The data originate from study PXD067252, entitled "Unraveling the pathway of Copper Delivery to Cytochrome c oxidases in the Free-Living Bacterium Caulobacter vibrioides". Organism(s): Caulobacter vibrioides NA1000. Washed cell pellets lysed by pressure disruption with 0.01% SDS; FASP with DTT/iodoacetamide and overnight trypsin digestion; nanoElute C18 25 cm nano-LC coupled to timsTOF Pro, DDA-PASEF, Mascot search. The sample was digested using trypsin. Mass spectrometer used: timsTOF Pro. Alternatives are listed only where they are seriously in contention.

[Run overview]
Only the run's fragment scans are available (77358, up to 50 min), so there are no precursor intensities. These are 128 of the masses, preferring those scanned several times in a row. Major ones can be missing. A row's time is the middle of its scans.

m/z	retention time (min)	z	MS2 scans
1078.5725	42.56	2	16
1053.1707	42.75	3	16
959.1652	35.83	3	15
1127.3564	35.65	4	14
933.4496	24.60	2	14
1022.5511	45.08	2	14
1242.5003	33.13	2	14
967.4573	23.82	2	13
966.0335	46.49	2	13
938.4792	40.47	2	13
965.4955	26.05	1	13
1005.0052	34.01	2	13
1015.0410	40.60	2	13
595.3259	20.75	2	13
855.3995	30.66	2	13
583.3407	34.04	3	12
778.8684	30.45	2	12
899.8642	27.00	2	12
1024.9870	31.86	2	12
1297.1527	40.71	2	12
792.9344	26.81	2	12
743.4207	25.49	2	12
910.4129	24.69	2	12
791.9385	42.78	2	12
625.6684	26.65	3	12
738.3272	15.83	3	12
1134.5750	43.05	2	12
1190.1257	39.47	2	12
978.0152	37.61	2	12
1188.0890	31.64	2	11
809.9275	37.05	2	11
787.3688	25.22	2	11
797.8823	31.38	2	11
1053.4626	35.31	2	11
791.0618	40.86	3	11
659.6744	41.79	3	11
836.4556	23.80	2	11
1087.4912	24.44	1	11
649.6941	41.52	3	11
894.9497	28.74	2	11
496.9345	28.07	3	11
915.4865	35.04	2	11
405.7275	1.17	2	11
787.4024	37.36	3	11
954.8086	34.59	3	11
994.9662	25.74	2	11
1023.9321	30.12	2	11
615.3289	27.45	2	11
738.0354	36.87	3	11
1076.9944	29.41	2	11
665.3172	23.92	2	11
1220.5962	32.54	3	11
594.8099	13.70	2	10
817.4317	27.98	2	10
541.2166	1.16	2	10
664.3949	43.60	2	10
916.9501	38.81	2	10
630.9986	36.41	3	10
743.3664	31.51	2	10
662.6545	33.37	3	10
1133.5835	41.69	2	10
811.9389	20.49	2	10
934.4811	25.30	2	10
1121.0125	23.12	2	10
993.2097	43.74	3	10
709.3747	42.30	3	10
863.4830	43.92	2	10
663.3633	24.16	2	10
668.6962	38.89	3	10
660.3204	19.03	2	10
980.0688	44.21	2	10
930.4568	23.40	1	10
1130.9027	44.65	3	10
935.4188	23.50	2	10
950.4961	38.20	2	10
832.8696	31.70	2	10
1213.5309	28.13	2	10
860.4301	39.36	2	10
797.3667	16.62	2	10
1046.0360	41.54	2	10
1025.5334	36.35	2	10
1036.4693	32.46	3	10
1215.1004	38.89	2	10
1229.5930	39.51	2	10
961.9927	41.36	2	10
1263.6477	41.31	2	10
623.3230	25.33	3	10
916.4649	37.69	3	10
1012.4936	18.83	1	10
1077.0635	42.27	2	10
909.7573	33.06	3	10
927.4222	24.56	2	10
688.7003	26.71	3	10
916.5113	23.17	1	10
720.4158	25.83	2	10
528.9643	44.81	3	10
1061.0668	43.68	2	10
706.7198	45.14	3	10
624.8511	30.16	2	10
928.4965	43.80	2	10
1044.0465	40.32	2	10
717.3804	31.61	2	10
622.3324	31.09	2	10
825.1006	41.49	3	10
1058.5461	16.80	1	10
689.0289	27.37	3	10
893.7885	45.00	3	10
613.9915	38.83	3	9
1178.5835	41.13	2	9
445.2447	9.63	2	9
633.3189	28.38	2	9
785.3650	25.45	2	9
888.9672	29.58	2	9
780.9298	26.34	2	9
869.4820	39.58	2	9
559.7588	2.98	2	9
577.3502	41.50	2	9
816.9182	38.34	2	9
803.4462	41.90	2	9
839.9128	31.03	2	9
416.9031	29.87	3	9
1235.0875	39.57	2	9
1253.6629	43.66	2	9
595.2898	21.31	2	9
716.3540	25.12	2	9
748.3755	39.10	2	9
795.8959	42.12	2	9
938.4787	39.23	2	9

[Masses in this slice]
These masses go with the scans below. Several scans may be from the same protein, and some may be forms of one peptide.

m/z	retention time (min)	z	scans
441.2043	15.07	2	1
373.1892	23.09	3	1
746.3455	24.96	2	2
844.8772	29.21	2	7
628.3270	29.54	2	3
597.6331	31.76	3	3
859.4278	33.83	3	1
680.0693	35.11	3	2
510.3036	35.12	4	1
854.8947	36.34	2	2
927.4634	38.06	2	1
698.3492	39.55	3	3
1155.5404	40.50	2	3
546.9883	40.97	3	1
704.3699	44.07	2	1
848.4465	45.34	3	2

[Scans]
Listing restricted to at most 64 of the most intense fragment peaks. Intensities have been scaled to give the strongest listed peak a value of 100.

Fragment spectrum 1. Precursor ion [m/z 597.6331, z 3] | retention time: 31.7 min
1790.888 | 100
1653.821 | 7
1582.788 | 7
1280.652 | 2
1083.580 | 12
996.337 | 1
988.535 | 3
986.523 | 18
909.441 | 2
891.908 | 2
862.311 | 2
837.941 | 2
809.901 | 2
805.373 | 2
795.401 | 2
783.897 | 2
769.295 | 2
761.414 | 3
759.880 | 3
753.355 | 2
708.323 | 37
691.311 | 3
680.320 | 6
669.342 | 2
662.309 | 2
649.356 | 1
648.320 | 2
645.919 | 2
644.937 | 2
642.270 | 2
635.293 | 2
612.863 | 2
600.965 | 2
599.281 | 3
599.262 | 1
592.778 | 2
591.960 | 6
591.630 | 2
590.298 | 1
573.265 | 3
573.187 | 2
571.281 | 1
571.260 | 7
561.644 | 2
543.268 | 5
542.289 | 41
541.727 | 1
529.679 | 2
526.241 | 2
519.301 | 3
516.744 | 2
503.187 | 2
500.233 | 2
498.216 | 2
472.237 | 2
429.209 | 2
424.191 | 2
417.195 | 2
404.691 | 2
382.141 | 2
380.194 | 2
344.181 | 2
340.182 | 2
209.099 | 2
Best candidate: HATNFHPPELETLER [0.90]
Source protein: Exopolyphosphatase (ppx1, A0A0H3C928)
Peak annotations: 209.099 -> b2+ | 344.181 -> internal LET | 424.191 -> b4+ | 542.289 -> y9++ | 543.268 -> a5+ | 571.260 -> b5+ | 591.630 -> parent-H2O+++ | 591.960 -> parent-NH3+++ | 708.323 -> b6+ | 805.373 -> b7+ | 986.523 -> y8+ | 1083.580 -> y9+ | 1582.788 -> y13+ | 1653.821 -> y14+ | 1790.888 -> parent+

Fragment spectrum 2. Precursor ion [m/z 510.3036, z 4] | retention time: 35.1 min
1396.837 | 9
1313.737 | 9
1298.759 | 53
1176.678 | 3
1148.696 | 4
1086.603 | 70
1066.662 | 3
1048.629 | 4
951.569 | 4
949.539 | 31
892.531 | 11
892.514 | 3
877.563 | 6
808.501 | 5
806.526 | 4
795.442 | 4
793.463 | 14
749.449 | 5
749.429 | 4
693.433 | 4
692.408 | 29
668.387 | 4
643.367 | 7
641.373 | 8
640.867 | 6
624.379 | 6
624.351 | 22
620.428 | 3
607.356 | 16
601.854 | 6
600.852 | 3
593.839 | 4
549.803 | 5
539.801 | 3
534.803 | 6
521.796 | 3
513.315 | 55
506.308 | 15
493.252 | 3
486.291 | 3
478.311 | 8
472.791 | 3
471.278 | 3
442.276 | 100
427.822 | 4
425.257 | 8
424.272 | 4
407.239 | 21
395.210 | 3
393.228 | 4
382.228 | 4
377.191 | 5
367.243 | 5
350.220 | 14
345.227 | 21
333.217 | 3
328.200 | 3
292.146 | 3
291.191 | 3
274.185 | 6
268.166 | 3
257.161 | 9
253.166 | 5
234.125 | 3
Best candidate: VLHGVTPIRPLDVQAPAVR [0.99]
Source protein: Biofilm formation and stress response factor BsmA (CCNA_03153, A0A0H3CAW2)
Peak annotations: 257.161 -> y5++ | 268.166 -> internal PAV | 274.185 -> y2+ | 328.200 -> y3-NH3+ | 345.227 -> y3+ | 350.220 -> b3+ | 367.243 -> internal PIR | 407.239 -> b4+ | 442.276 -> y4+ | 478.311 -> a5+ | 506.308 -> b5+ | 513.315 -> y5+ | 607.356 -> b6+ | 624.351 -> y6-NH3+ | 641.373 -> y6+ | 692.408 -> internal PIRPLD | 1298.759 -> b12+

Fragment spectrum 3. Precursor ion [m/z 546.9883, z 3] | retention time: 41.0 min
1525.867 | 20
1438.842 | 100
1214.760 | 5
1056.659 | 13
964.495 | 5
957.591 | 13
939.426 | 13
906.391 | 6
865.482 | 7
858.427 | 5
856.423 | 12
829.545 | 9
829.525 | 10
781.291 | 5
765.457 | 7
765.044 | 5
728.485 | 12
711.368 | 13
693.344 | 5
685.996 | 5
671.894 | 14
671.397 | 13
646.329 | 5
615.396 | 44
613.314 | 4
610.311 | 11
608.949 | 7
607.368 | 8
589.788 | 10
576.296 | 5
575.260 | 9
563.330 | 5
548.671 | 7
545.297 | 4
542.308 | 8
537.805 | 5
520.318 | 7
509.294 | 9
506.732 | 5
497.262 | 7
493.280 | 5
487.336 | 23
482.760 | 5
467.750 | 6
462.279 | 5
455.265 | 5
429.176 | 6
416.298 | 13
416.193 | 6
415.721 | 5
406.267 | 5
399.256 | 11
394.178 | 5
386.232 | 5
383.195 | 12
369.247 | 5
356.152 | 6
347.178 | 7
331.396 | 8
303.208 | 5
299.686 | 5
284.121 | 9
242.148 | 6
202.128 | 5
Best candidate: LSPEGVVQTLQALKR [0.99]
Source protein: Exopolyphosphatase (ppx1, A0A0H3C928)
Peak annotations: 299.686 -> y5-NH3++ | 303.208 -> y2+ | 383.195 -> internal PEGV | 406.267 -> y7-H2O++ | 416.298 -> y3+ | 487.336 -> y4+ | 509.294 -> y14+++ | 520.318 -> y9-NH3++ | 615.396 -> y5+ | 671.397 -> y12++ | 671.894 -> y12++ iso1 | 728.485 -> y6+ | 829.525 -> y7+ | 957.591 -> y8+ | 1056.659 -> y9+ | 1438.842 -> y13+ | 1525.867 -> y14+

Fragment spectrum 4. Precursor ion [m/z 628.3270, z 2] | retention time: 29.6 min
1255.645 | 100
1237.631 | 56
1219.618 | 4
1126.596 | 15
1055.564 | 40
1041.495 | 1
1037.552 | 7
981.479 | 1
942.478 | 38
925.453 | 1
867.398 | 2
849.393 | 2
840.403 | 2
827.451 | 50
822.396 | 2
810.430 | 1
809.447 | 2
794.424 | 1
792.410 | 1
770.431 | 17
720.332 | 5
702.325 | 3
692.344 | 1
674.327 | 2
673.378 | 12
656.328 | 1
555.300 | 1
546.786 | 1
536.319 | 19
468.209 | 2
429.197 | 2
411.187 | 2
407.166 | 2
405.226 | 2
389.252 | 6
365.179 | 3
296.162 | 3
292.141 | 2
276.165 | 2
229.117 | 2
Best candidate: EALDGPHFITR [0.99]
Source protein: Exopolyphosphatase (ppx1, A0A0H3C928)
Peak annotations: 229.117 -> internal LD | 276.165 -> y2+ | 292.141 -> internal GPH | 296.162 -> b3-H2O+ | 389.252 -> y3+ | 405.226 -> y7-H2O++ | 407.166 -> internal DGPH | 411.187 -> b4-H2O+ | 429.197 -> b4+ | 468.209 -> b5-H2O+ | 536.319 -> y4+ | 673.378 -> y5+ | 702.325 -> b7-H2O+ | 720.332 -> b7+ | 770.431 -> y6+ | 809.447 -> y7-H2O+ | 810.430 -> y7-NH3+ | 827.451 -> y7+ | 849.393 -> b8-H2O+ | 867.398 -> b8+ | 925.453 -> y8-NH3+ | 942.478 -> y8+ | 1037.552 -> y9-H2O+ | 1055.564 -> y9+ | 1126.596 -> y10+ | 1255.645 -> parent+

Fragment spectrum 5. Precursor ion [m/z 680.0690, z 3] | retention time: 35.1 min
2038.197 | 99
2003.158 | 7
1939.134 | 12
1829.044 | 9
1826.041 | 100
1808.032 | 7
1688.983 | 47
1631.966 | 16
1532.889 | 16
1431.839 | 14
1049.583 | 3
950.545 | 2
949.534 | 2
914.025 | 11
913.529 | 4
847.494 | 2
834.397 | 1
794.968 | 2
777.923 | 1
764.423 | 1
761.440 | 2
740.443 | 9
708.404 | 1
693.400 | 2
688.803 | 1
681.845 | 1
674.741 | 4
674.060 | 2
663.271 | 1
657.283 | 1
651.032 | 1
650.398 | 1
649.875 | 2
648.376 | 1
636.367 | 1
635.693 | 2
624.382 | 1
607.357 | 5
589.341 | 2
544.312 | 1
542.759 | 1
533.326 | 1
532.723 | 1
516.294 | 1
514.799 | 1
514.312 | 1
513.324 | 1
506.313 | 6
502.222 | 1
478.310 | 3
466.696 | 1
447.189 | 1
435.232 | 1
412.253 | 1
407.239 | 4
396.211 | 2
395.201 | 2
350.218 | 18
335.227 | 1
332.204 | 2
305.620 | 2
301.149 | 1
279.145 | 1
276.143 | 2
The same neutral mass as scan 2, at another charge and at about the same time. Shared peaks include scan 2's b3+, b4+, b5+, b6+ and y5+.
Best candidate: VLHGVTPIRPLDVQAPAVR [0.99]
Source protein: Biofilm formation and stress response factor BsmA (CCNA_03153, A0A0H3CAW2)
Peak annotations: 332.204 -> b3-H2O+ | 350.218 -> b3+ | 395.201 -> internal HGVT | 407.239 -> b4+ | 506.313 -> b5+ | 513.324 -> y5+ | 589.341 -> b6-H2O+ | 607.357 -> b6+ | 649.875 -> b12++ | 674.060 -> parent-H2O+++ | 740.443 -> y7+ | 847.494 -> b16++ | 913.529 -> y17++ | 950.545 -> y9-H2O+ | 1431.839 -> y13+ | 1532.889 -> y14+ | 1631.966 -> y15+ | 1688.983 -> y16+ | 1808.032 -> y17-H2O+ | 1826.041 -> y17+ | 1939.134 -> y18+ | 2038.197 -> parent+

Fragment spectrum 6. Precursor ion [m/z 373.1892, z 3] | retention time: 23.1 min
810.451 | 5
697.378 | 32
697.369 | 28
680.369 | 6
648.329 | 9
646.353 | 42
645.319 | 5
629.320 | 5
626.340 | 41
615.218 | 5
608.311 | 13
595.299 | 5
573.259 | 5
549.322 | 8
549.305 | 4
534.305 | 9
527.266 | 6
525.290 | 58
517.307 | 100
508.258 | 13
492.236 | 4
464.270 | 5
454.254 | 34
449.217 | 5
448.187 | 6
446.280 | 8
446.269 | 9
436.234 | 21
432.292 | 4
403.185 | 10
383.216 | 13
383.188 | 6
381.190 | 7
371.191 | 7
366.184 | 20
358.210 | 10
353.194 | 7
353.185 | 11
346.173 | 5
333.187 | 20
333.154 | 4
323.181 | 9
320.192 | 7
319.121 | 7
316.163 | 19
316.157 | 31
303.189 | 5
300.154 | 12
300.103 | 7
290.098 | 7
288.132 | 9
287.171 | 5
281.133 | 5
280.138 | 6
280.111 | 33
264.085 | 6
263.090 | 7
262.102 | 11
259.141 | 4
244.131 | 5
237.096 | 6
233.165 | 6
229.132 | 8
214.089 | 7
Best candidate: C[Carbamidomethyl]FLATAAHAR [0.99]
Source protein: Exopolyphosphatase (ppx1, A0A0H3C928)
Peak annotations: 229.132 -> y2-NH3+ | 244.131 -> internal ATA | 280.111 -> a2+ | 290.098 -> b2-H2O+ | 381.190 -> internal TAAH | 383.216 -> y3+ | 403.185 -> b3-H2O+ | 454.254 -> y4+ | 492.236 -> b4+ | 508.258 -> y5-NH3+ | 525.290 -> y5+ | 626.340 -> y6+ | 697.378 -> y7+

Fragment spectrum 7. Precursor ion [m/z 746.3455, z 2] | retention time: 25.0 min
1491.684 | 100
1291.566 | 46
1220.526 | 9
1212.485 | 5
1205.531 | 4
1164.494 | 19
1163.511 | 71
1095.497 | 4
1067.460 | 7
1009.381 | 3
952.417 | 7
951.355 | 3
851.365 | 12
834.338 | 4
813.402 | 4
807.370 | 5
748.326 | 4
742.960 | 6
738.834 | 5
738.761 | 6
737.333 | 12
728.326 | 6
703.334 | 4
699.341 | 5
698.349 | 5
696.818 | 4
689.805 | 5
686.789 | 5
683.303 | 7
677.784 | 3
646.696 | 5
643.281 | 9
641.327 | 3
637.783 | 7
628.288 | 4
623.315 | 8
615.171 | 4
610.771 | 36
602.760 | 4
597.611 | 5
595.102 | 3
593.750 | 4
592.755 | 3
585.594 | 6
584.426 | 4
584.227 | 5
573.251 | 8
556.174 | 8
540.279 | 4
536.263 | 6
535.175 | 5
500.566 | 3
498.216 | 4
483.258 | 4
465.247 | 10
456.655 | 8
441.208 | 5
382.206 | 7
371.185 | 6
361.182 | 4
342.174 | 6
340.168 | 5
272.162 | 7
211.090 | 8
Best candidate: SLAGPGGTGNGFDGER [0.99]
Source protein: Exopolyphosphatase (ppx1, A0A0H3C928)
Peak annotations: 272.162 -> b3+ | 361.182 -> y3+ | 465.247 -> b6-H2O+ | 483.258 -> b6+ | 540.279 -> b7+ | 573.251 -> y12-H2O++ | 610.771 -> y13++ | 623.315 -> b8-H2O+ | 641.327 -> b8+ | 698.349 -> b9+ | 834.338 -> y8-NH3+ | 851.365 -> y8+ | 952.417 -> y9+ | 1163.511 -> y12+ | 1220.526 -> y13+ | 1291.566 -> y14+ | 1491.684 -> parent+

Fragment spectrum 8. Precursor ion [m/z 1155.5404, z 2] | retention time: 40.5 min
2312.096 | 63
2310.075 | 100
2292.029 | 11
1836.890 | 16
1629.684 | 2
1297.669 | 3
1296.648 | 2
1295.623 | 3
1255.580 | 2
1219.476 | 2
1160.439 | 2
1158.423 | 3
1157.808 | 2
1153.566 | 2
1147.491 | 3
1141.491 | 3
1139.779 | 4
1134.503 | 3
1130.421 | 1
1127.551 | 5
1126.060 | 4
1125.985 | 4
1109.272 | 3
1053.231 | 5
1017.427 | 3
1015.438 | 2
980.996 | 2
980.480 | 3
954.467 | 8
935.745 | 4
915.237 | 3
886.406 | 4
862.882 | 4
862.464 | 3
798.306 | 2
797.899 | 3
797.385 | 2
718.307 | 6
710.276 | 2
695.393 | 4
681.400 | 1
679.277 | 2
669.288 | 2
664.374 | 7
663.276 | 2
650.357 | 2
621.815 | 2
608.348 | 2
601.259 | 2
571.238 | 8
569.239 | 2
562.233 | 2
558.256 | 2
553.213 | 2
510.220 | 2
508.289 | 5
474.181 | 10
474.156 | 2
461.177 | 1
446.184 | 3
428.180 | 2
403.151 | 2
Best candidate: GTDEAPFPAEGMSGGEIGVIGYR [0.90]
Source protein: Acyl-CoA dehydrogenase (CCNA_03184, A0A0H3CAZ0)
Peak annotations: 403.151 -> b4+ | 474.181 -> b5+ | 508.289 -> y4+ | 571.238 -> b6+ | 664.374 -> y6+ | 718.307 -> b7+ | 886.406 -> b9+ | 954.467 -> y19++ | 1015.438 -> b10+ | 1295.623 -> y13+ | 1836.890 -> y18+ | 2310.075 -> parent+

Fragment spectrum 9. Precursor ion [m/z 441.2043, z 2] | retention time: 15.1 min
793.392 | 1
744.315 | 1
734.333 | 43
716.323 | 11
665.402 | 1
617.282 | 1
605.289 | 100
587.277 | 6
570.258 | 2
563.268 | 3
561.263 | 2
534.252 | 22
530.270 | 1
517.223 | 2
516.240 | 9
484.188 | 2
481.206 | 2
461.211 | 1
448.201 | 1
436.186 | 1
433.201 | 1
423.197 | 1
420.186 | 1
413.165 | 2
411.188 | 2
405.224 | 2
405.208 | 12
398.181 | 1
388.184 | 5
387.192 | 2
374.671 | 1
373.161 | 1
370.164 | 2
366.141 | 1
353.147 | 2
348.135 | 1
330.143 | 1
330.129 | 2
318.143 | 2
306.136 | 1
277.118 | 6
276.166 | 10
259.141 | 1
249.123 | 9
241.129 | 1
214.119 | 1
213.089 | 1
Best candidate: FEAEETR [0.99]
Source protein: Biofilm formation and stress response factor BsmA (CCNA_03153, A0A0H3CAW2)
Peak annotations: 249.123 -> a2+ | 259.141 -> y2-NH3+ | 276.166 -> y2+ | 277.118 -> b2+ | 330.129 -> internal EAE | 330.143 -> b3-H2O+ | 388.184 -> y3-NH3+ | 405.208 -> y3+ | 516.240 -> y4-H2O+ | 517.223 -> y4-NH3+ | 534.252 -> y4+ | 587.277 -> y5-H2O+ | 605.289 -> y5+ | 716.323 -> y6-H2O+ | 734.333 -> y6+

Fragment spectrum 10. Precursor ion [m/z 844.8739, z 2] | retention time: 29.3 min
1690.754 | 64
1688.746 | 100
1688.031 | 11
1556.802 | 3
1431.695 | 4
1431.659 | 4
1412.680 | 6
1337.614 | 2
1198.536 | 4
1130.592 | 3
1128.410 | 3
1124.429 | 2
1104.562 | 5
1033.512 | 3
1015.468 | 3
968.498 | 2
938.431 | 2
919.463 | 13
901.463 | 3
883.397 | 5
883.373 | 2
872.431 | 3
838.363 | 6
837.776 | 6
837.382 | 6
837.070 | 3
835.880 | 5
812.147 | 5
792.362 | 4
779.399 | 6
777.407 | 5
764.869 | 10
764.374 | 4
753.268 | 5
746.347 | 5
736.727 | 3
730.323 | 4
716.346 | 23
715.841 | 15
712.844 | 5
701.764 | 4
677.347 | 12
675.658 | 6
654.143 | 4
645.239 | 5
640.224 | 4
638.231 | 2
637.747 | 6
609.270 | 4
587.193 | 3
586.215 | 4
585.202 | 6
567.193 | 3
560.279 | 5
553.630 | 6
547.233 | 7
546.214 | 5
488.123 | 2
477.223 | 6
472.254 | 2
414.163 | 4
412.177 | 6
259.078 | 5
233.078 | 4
Best candidate: no peptide assigned

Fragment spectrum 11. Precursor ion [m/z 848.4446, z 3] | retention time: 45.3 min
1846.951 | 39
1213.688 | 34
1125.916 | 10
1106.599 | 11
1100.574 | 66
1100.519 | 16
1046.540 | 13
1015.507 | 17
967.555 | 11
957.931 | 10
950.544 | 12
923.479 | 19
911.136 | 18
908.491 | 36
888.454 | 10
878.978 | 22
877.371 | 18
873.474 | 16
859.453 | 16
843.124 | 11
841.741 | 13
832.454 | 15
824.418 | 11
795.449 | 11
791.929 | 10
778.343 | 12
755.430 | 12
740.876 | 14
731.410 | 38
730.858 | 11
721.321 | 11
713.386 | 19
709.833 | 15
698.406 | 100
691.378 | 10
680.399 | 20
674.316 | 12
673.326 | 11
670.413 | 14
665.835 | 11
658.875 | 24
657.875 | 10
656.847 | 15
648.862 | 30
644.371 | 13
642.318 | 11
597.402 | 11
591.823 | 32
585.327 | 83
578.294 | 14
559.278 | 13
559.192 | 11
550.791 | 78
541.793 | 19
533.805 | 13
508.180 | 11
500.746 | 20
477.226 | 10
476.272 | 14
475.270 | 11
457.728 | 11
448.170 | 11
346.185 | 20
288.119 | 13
Best candidate: IASAEILPTAVFTEPNTGSDLGALR [0.85]; alternatively anything else [0.15]
Source protein: Acyl-CoA dehydrogenase (CCNA_03184, A0A0H3CAZ0)
Peak annotations: 288.119 -> internal SAE | 541.793 -> y11-H2O++ | 550.791 -> y11++ | 585.327 -> b6+ | 644.371 -> y6+ | 665.835 -> y13++ | 670.413 -> a7+ | 680.399 -> b7-H2O+ | 698.406 -> b7+ | 713.386 -> y7-H2O+ | 730.858 -> y14-NH3++ | 731.410 -> y7+ | 795.449 -> b8+ | 824.418 -> y16++ | 923.479 -> y18++ | 967.555 -> b10+ | 1100.574 -> y11+ | 1213.688 -> b12+

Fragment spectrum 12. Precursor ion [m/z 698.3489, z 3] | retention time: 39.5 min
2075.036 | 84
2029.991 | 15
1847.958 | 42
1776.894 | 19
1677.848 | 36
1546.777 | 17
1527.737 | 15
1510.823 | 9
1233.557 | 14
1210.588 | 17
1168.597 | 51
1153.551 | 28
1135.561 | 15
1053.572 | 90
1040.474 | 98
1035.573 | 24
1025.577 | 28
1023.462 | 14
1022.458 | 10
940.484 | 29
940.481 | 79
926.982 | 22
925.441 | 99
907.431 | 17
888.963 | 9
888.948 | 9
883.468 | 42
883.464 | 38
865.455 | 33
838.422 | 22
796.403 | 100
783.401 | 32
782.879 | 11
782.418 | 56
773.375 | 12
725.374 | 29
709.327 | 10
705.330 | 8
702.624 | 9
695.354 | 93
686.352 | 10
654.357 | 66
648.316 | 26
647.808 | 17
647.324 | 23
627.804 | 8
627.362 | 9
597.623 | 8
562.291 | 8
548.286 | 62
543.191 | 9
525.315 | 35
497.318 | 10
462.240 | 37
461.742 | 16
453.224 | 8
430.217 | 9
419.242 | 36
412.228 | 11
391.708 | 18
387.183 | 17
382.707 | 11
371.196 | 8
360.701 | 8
Best candidate: GRPTLEQTGLDETFEMIR [0.99]
Source protein: Acyl-CoA dehydrogenase (CCNA_03184, A0A0H3CAZ0)
Peak annotations: 382.707 -> b7-H2O++ | 391.708 -> b7++ | 412.228 -> b4+ | 419.242 -> y3+ | 461.742 -> b9-H2O++ | 462.240 -> b9-NH3++ | 497.318 -> a5+ | 525.315 -> b5+ | 548.286 -> y4+ | 647.808 -> y11-NH3++ | 648.316 -> y11-NH3++ iso1 | 654.357 -> b6+ | 695.354 -> y5+ | 773.375 -> b14++ | 782.418 -> b7+ | 796.403 -> y6+ | 865.455 -> b8-H2O+ | 883.464 -> b8+ | 907.431 -> y7-H2O+ | 925.441 -> y7+ | 940.484 -> b9+ | 1022.458 -> y8-H2O+ | 1025.577 -> a10+ | 1035.573 -> b10-H2O+ | 1040.474 -> y8+ | 1053.572 -> b10+ | 1135.561 -> y9-H2O+ | 1153.551 -> y9+ | 1168.597 -> b11+ | 1210.588 -> y10+ | 1527.737 -> b14-H2O+

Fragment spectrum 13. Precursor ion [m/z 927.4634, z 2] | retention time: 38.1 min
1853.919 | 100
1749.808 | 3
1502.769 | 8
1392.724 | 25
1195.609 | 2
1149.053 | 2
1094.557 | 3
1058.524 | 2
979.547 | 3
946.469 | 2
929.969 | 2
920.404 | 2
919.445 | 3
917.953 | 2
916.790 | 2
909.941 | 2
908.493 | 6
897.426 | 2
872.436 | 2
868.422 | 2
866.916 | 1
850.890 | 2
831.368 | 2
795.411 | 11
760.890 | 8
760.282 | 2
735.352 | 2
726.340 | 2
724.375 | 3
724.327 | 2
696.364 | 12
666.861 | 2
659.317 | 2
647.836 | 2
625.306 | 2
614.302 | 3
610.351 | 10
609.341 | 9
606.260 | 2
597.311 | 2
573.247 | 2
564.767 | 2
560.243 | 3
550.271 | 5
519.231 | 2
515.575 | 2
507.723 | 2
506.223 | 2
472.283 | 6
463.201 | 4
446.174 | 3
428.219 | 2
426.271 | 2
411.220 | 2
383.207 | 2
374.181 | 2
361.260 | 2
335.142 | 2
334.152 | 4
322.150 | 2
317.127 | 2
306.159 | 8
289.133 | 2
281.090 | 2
Best candidate: WFEPVTDAIADHPVTR [0.99]
Source protein: Biofilm formation and stress response factor BsmA (CCNA_03153, A0A0H3CAW2)
Peak annotations: 306.159 -> a2+ | 334.152 -> b2+ | 463.201 -> b3+ | 472.283 -> y4+ | 560.243 -> b4+ | 609.341 -> y5+ | 647.836 -> y12++ | 659.317 -> b5+ | 696.364 -> y13++ | 724.375 -> y6+ | 760.890 -> y14++ | 795.411 -> y7+ | 908.493 -> y8+ | 979.547 -> y9+ | 1094.557 -> y10+ | 1195.609 -> y11+ | 1502.769 -> y14-H2O+ | 1853.919 -> parent+

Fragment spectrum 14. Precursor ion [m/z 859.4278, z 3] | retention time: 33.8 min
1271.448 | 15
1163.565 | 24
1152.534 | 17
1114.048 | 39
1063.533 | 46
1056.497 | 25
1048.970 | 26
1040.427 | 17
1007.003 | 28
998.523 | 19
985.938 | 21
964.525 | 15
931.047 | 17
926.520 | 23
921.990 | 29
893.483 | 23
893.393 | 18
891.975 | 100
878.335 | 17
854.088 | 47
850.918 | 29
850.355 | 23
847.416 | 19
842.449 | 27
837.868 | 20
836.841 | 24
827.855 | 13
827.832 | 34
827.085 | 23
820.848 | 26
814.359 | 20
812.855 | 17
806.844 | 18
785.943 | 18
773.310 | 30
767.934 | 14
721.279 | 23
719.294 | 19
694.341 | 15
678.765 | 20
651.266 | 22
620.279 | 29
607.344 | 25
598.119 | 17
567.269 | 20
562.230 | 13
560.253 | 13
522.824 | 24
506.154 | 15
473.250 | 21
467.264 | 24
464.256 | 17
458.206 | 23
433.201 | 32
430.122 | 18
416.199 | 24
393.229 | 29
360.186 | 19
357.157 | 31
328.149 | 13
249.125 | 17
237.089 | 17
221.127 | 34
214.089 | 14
Best candidate: TFTTNGDGTDHAWGAHHLILGGAVK [0.60]; alternatively anything else [0.40]
Source protein: Aminotransferase domain protein (CCNA_02496, A0A0H3CAN4), if the peptide is right
Peak annotations: 221.127 -> a2+ | 249.125 -> b2+ | 522.824 -> y10++ | 719.294 -> b7-H2O+ | 891.975 -> y17++ | 1063.533 -> y21++ | 1114.048 -> y22++

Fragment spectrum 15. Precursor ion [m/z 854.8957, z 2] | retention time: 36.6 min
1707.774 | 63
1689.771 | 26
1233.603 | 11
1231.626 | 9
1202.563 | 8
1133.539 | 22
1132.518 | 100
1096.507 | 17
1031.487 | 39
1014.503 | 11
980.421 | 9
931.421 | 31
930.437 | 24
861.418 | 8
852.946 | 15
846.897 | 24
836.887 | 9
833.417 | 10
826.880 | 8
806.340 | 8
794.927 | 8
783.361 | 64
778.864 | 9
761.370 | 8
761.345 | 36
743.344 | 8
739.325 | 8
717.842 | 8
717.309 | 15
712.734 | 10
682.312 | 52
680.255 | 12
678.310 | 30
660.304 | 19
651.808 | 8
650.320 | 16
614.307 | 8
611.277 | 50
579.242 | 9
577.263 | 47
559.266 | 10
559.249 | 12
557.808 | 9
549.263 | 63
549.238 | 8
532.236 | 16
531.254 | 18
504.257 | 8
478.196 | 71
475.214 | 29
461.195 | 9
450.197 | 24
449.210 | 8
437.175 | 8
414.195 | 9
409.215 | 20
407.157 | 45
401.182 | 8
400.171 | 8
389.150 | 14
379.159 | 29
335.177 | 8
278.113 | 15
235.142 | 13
Best candidate: GYGEAVTTFTASDFSR [0.99]
Source protein: Aminotransferase domain protein (CCNA_02496, A0A0H3CAN4)
Peak annotations: 278.113 -> b3+ | 379.159 -> a4+ | 389.150 -> b4-H2O+ | 407.157 -> b4+ | 409.215 -> y3+ | 450.197 -> a5+ | 478.196 -> b5+ | 549.263 -> a6+ | 559.249 -> b6-H2O+ | 577.263 -> b6+ | 611.277 -> y5+ | 651.808 -> y12++ | 660.304 -> b7-H2O+ | 678.310 -> b7+ | 682.312 -> y6+ | 761.345 -> b8-H2O+ | 783.361 -> y7+ | 930.437 -> y8+ | 1031.487 -> y9+ | 1132.518 -> y10+

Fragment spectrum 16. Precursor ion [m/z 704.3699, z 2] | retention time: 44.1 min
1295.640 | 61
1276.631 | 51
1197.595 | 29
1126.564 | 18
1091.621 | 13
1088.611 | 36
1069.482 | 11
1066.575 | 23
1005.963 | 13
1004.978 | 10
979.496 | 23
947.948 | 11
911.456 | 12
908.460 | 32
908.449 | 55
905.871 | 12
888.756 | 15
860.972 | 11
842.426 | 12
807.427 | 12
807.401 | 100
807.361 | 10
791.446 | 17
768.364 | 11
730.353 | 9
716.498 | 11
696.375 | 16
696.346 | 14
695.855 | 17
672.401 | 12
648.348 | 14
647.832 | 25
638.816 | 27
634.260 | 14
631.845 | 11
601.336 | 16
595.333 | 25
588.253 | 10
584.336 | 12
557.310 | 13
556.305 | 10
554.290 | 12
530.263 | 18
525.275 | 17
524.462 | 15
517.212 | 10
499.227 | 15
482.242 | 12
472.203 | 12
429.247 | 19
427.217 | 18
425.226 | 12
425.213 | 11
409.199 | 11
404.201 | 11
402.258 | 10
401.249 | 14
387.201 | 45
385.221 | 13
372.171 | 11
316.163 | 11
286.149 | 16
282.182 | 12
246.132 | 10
Best candidate: LPAFATPDLGFMK [0.99]
Source protein: Aminotransferase domain protein (CCNA_02496, A0A0H3CAN4)
Peak annotations: 282.182 -> b3+ | 387.201 -> internal PAFA | 404.201 -> y7++ | 425.226 -> y3+ | 429.247 -> b4+ | 482.242 -> y4+ | 530.263 -> internal PDLGF | 595.333 -> y5+ | 601.336 -> b6+ | 638.816 -> y12-H2O++ | 647.832 -> y12++ | 695.855 -> parent-NH3++ | 807.401 -> y7+ | 908.460 -> y8+ | 979.496 -> y9+ | 1126.564 -> y10+ | 1197.595 -> y11+ | 1276.631 -> y12-H2O+

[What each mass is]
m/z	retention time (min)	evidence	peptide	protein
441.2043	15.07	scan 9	FEAEETR	Biofilm formation and stress response factor BsmA (A0A0H3CAW2)
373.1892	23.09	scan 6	C[Carbamidomethyl]FLATAAHAR	ppx1
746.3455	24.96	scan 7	SLAGPGGTGNGFDGER	ppx1
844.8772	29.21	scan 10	unlabelled	-
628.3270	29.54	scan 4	EALDGPHFITR	ppx1
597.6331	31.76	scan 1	HATNFHPPELETLER	ppx1
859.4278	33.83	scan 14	TFTTNGDGTDHAWGAHHLILGGAVK (uncertain)	Aminotransferase domain protein (A0A0H3CAN4), if the peptide is right
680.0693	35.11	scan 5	VLHGVTPIRPLDVQAPAVR	Biofilm formation and stress response factor BsmA (A0A0H3CAW2)
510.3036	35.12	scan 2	VLHGVTPIRPLDVQAPAVR	Biofilm formation and stress response factor BsmA (A0A0H3CAW2)
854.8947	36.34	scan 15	GYGEAVTTFTASDFSR	Aminotransferase domain protein (A0A0H3CAN4)
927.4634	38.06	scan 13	WFEPVTDAIADHPVTR	Biofilm formation and stress response factor BsmA (A0A0H3CAW2)
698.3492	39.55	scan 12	GRPTLEQTGLDETFEMIR	Acyl-CoA dehydrogenase (A0A0H3CAZ0)
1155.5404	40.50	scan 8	GTDEAPFPAEGMSGGEIGVIGYR	Acyl-CoA dehydrogenase (A0A0H3CAZ0)
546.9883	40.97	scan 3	LSPEGVVQTLQALKR	ppx1
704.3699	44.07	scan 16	LPAFATPDLGFMK	Aminotransferase domain protein (A0A0H3CAN4)
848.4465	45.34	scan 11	IASAEILPTAVFTEPNTGSDLGALR	Acyl-CoA dehydrogenase (A0A0H3CAZ0)

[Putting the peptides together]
- Scans 1, 3, 4, 6 and 7: 5 peptides of Exopolyphosphatase (ppx1, A0A0H3C928). These scans cover residues 53-67, 90-100, 166-181 and 395-419 of its 499 residues.
- Scans 2, 5, 9 and 13: 3 peptides of Biofilm formation and stress response factor BsmA (CCNA_03153, A0A0H3CAW2). These scans cover residues 15-21, 93-108 and 205-223 of its 236 residues.
- Scans 8, 11 and 12: 3 peptides of Acyl-CoA dehydrogenase (CCNA_03184, A0A0H3CAZ0). These scans cover residues 168-185, 286-310 and 364-386 of its 564 residues.
- Scans 15 and 16: 2 peptides of Aminotransferase domain protein (CCNA_02496, A0A0H3CAN4). These scans cover residues 409-424 and 510-522 of its 524 residues. Scan 14 may belong here too.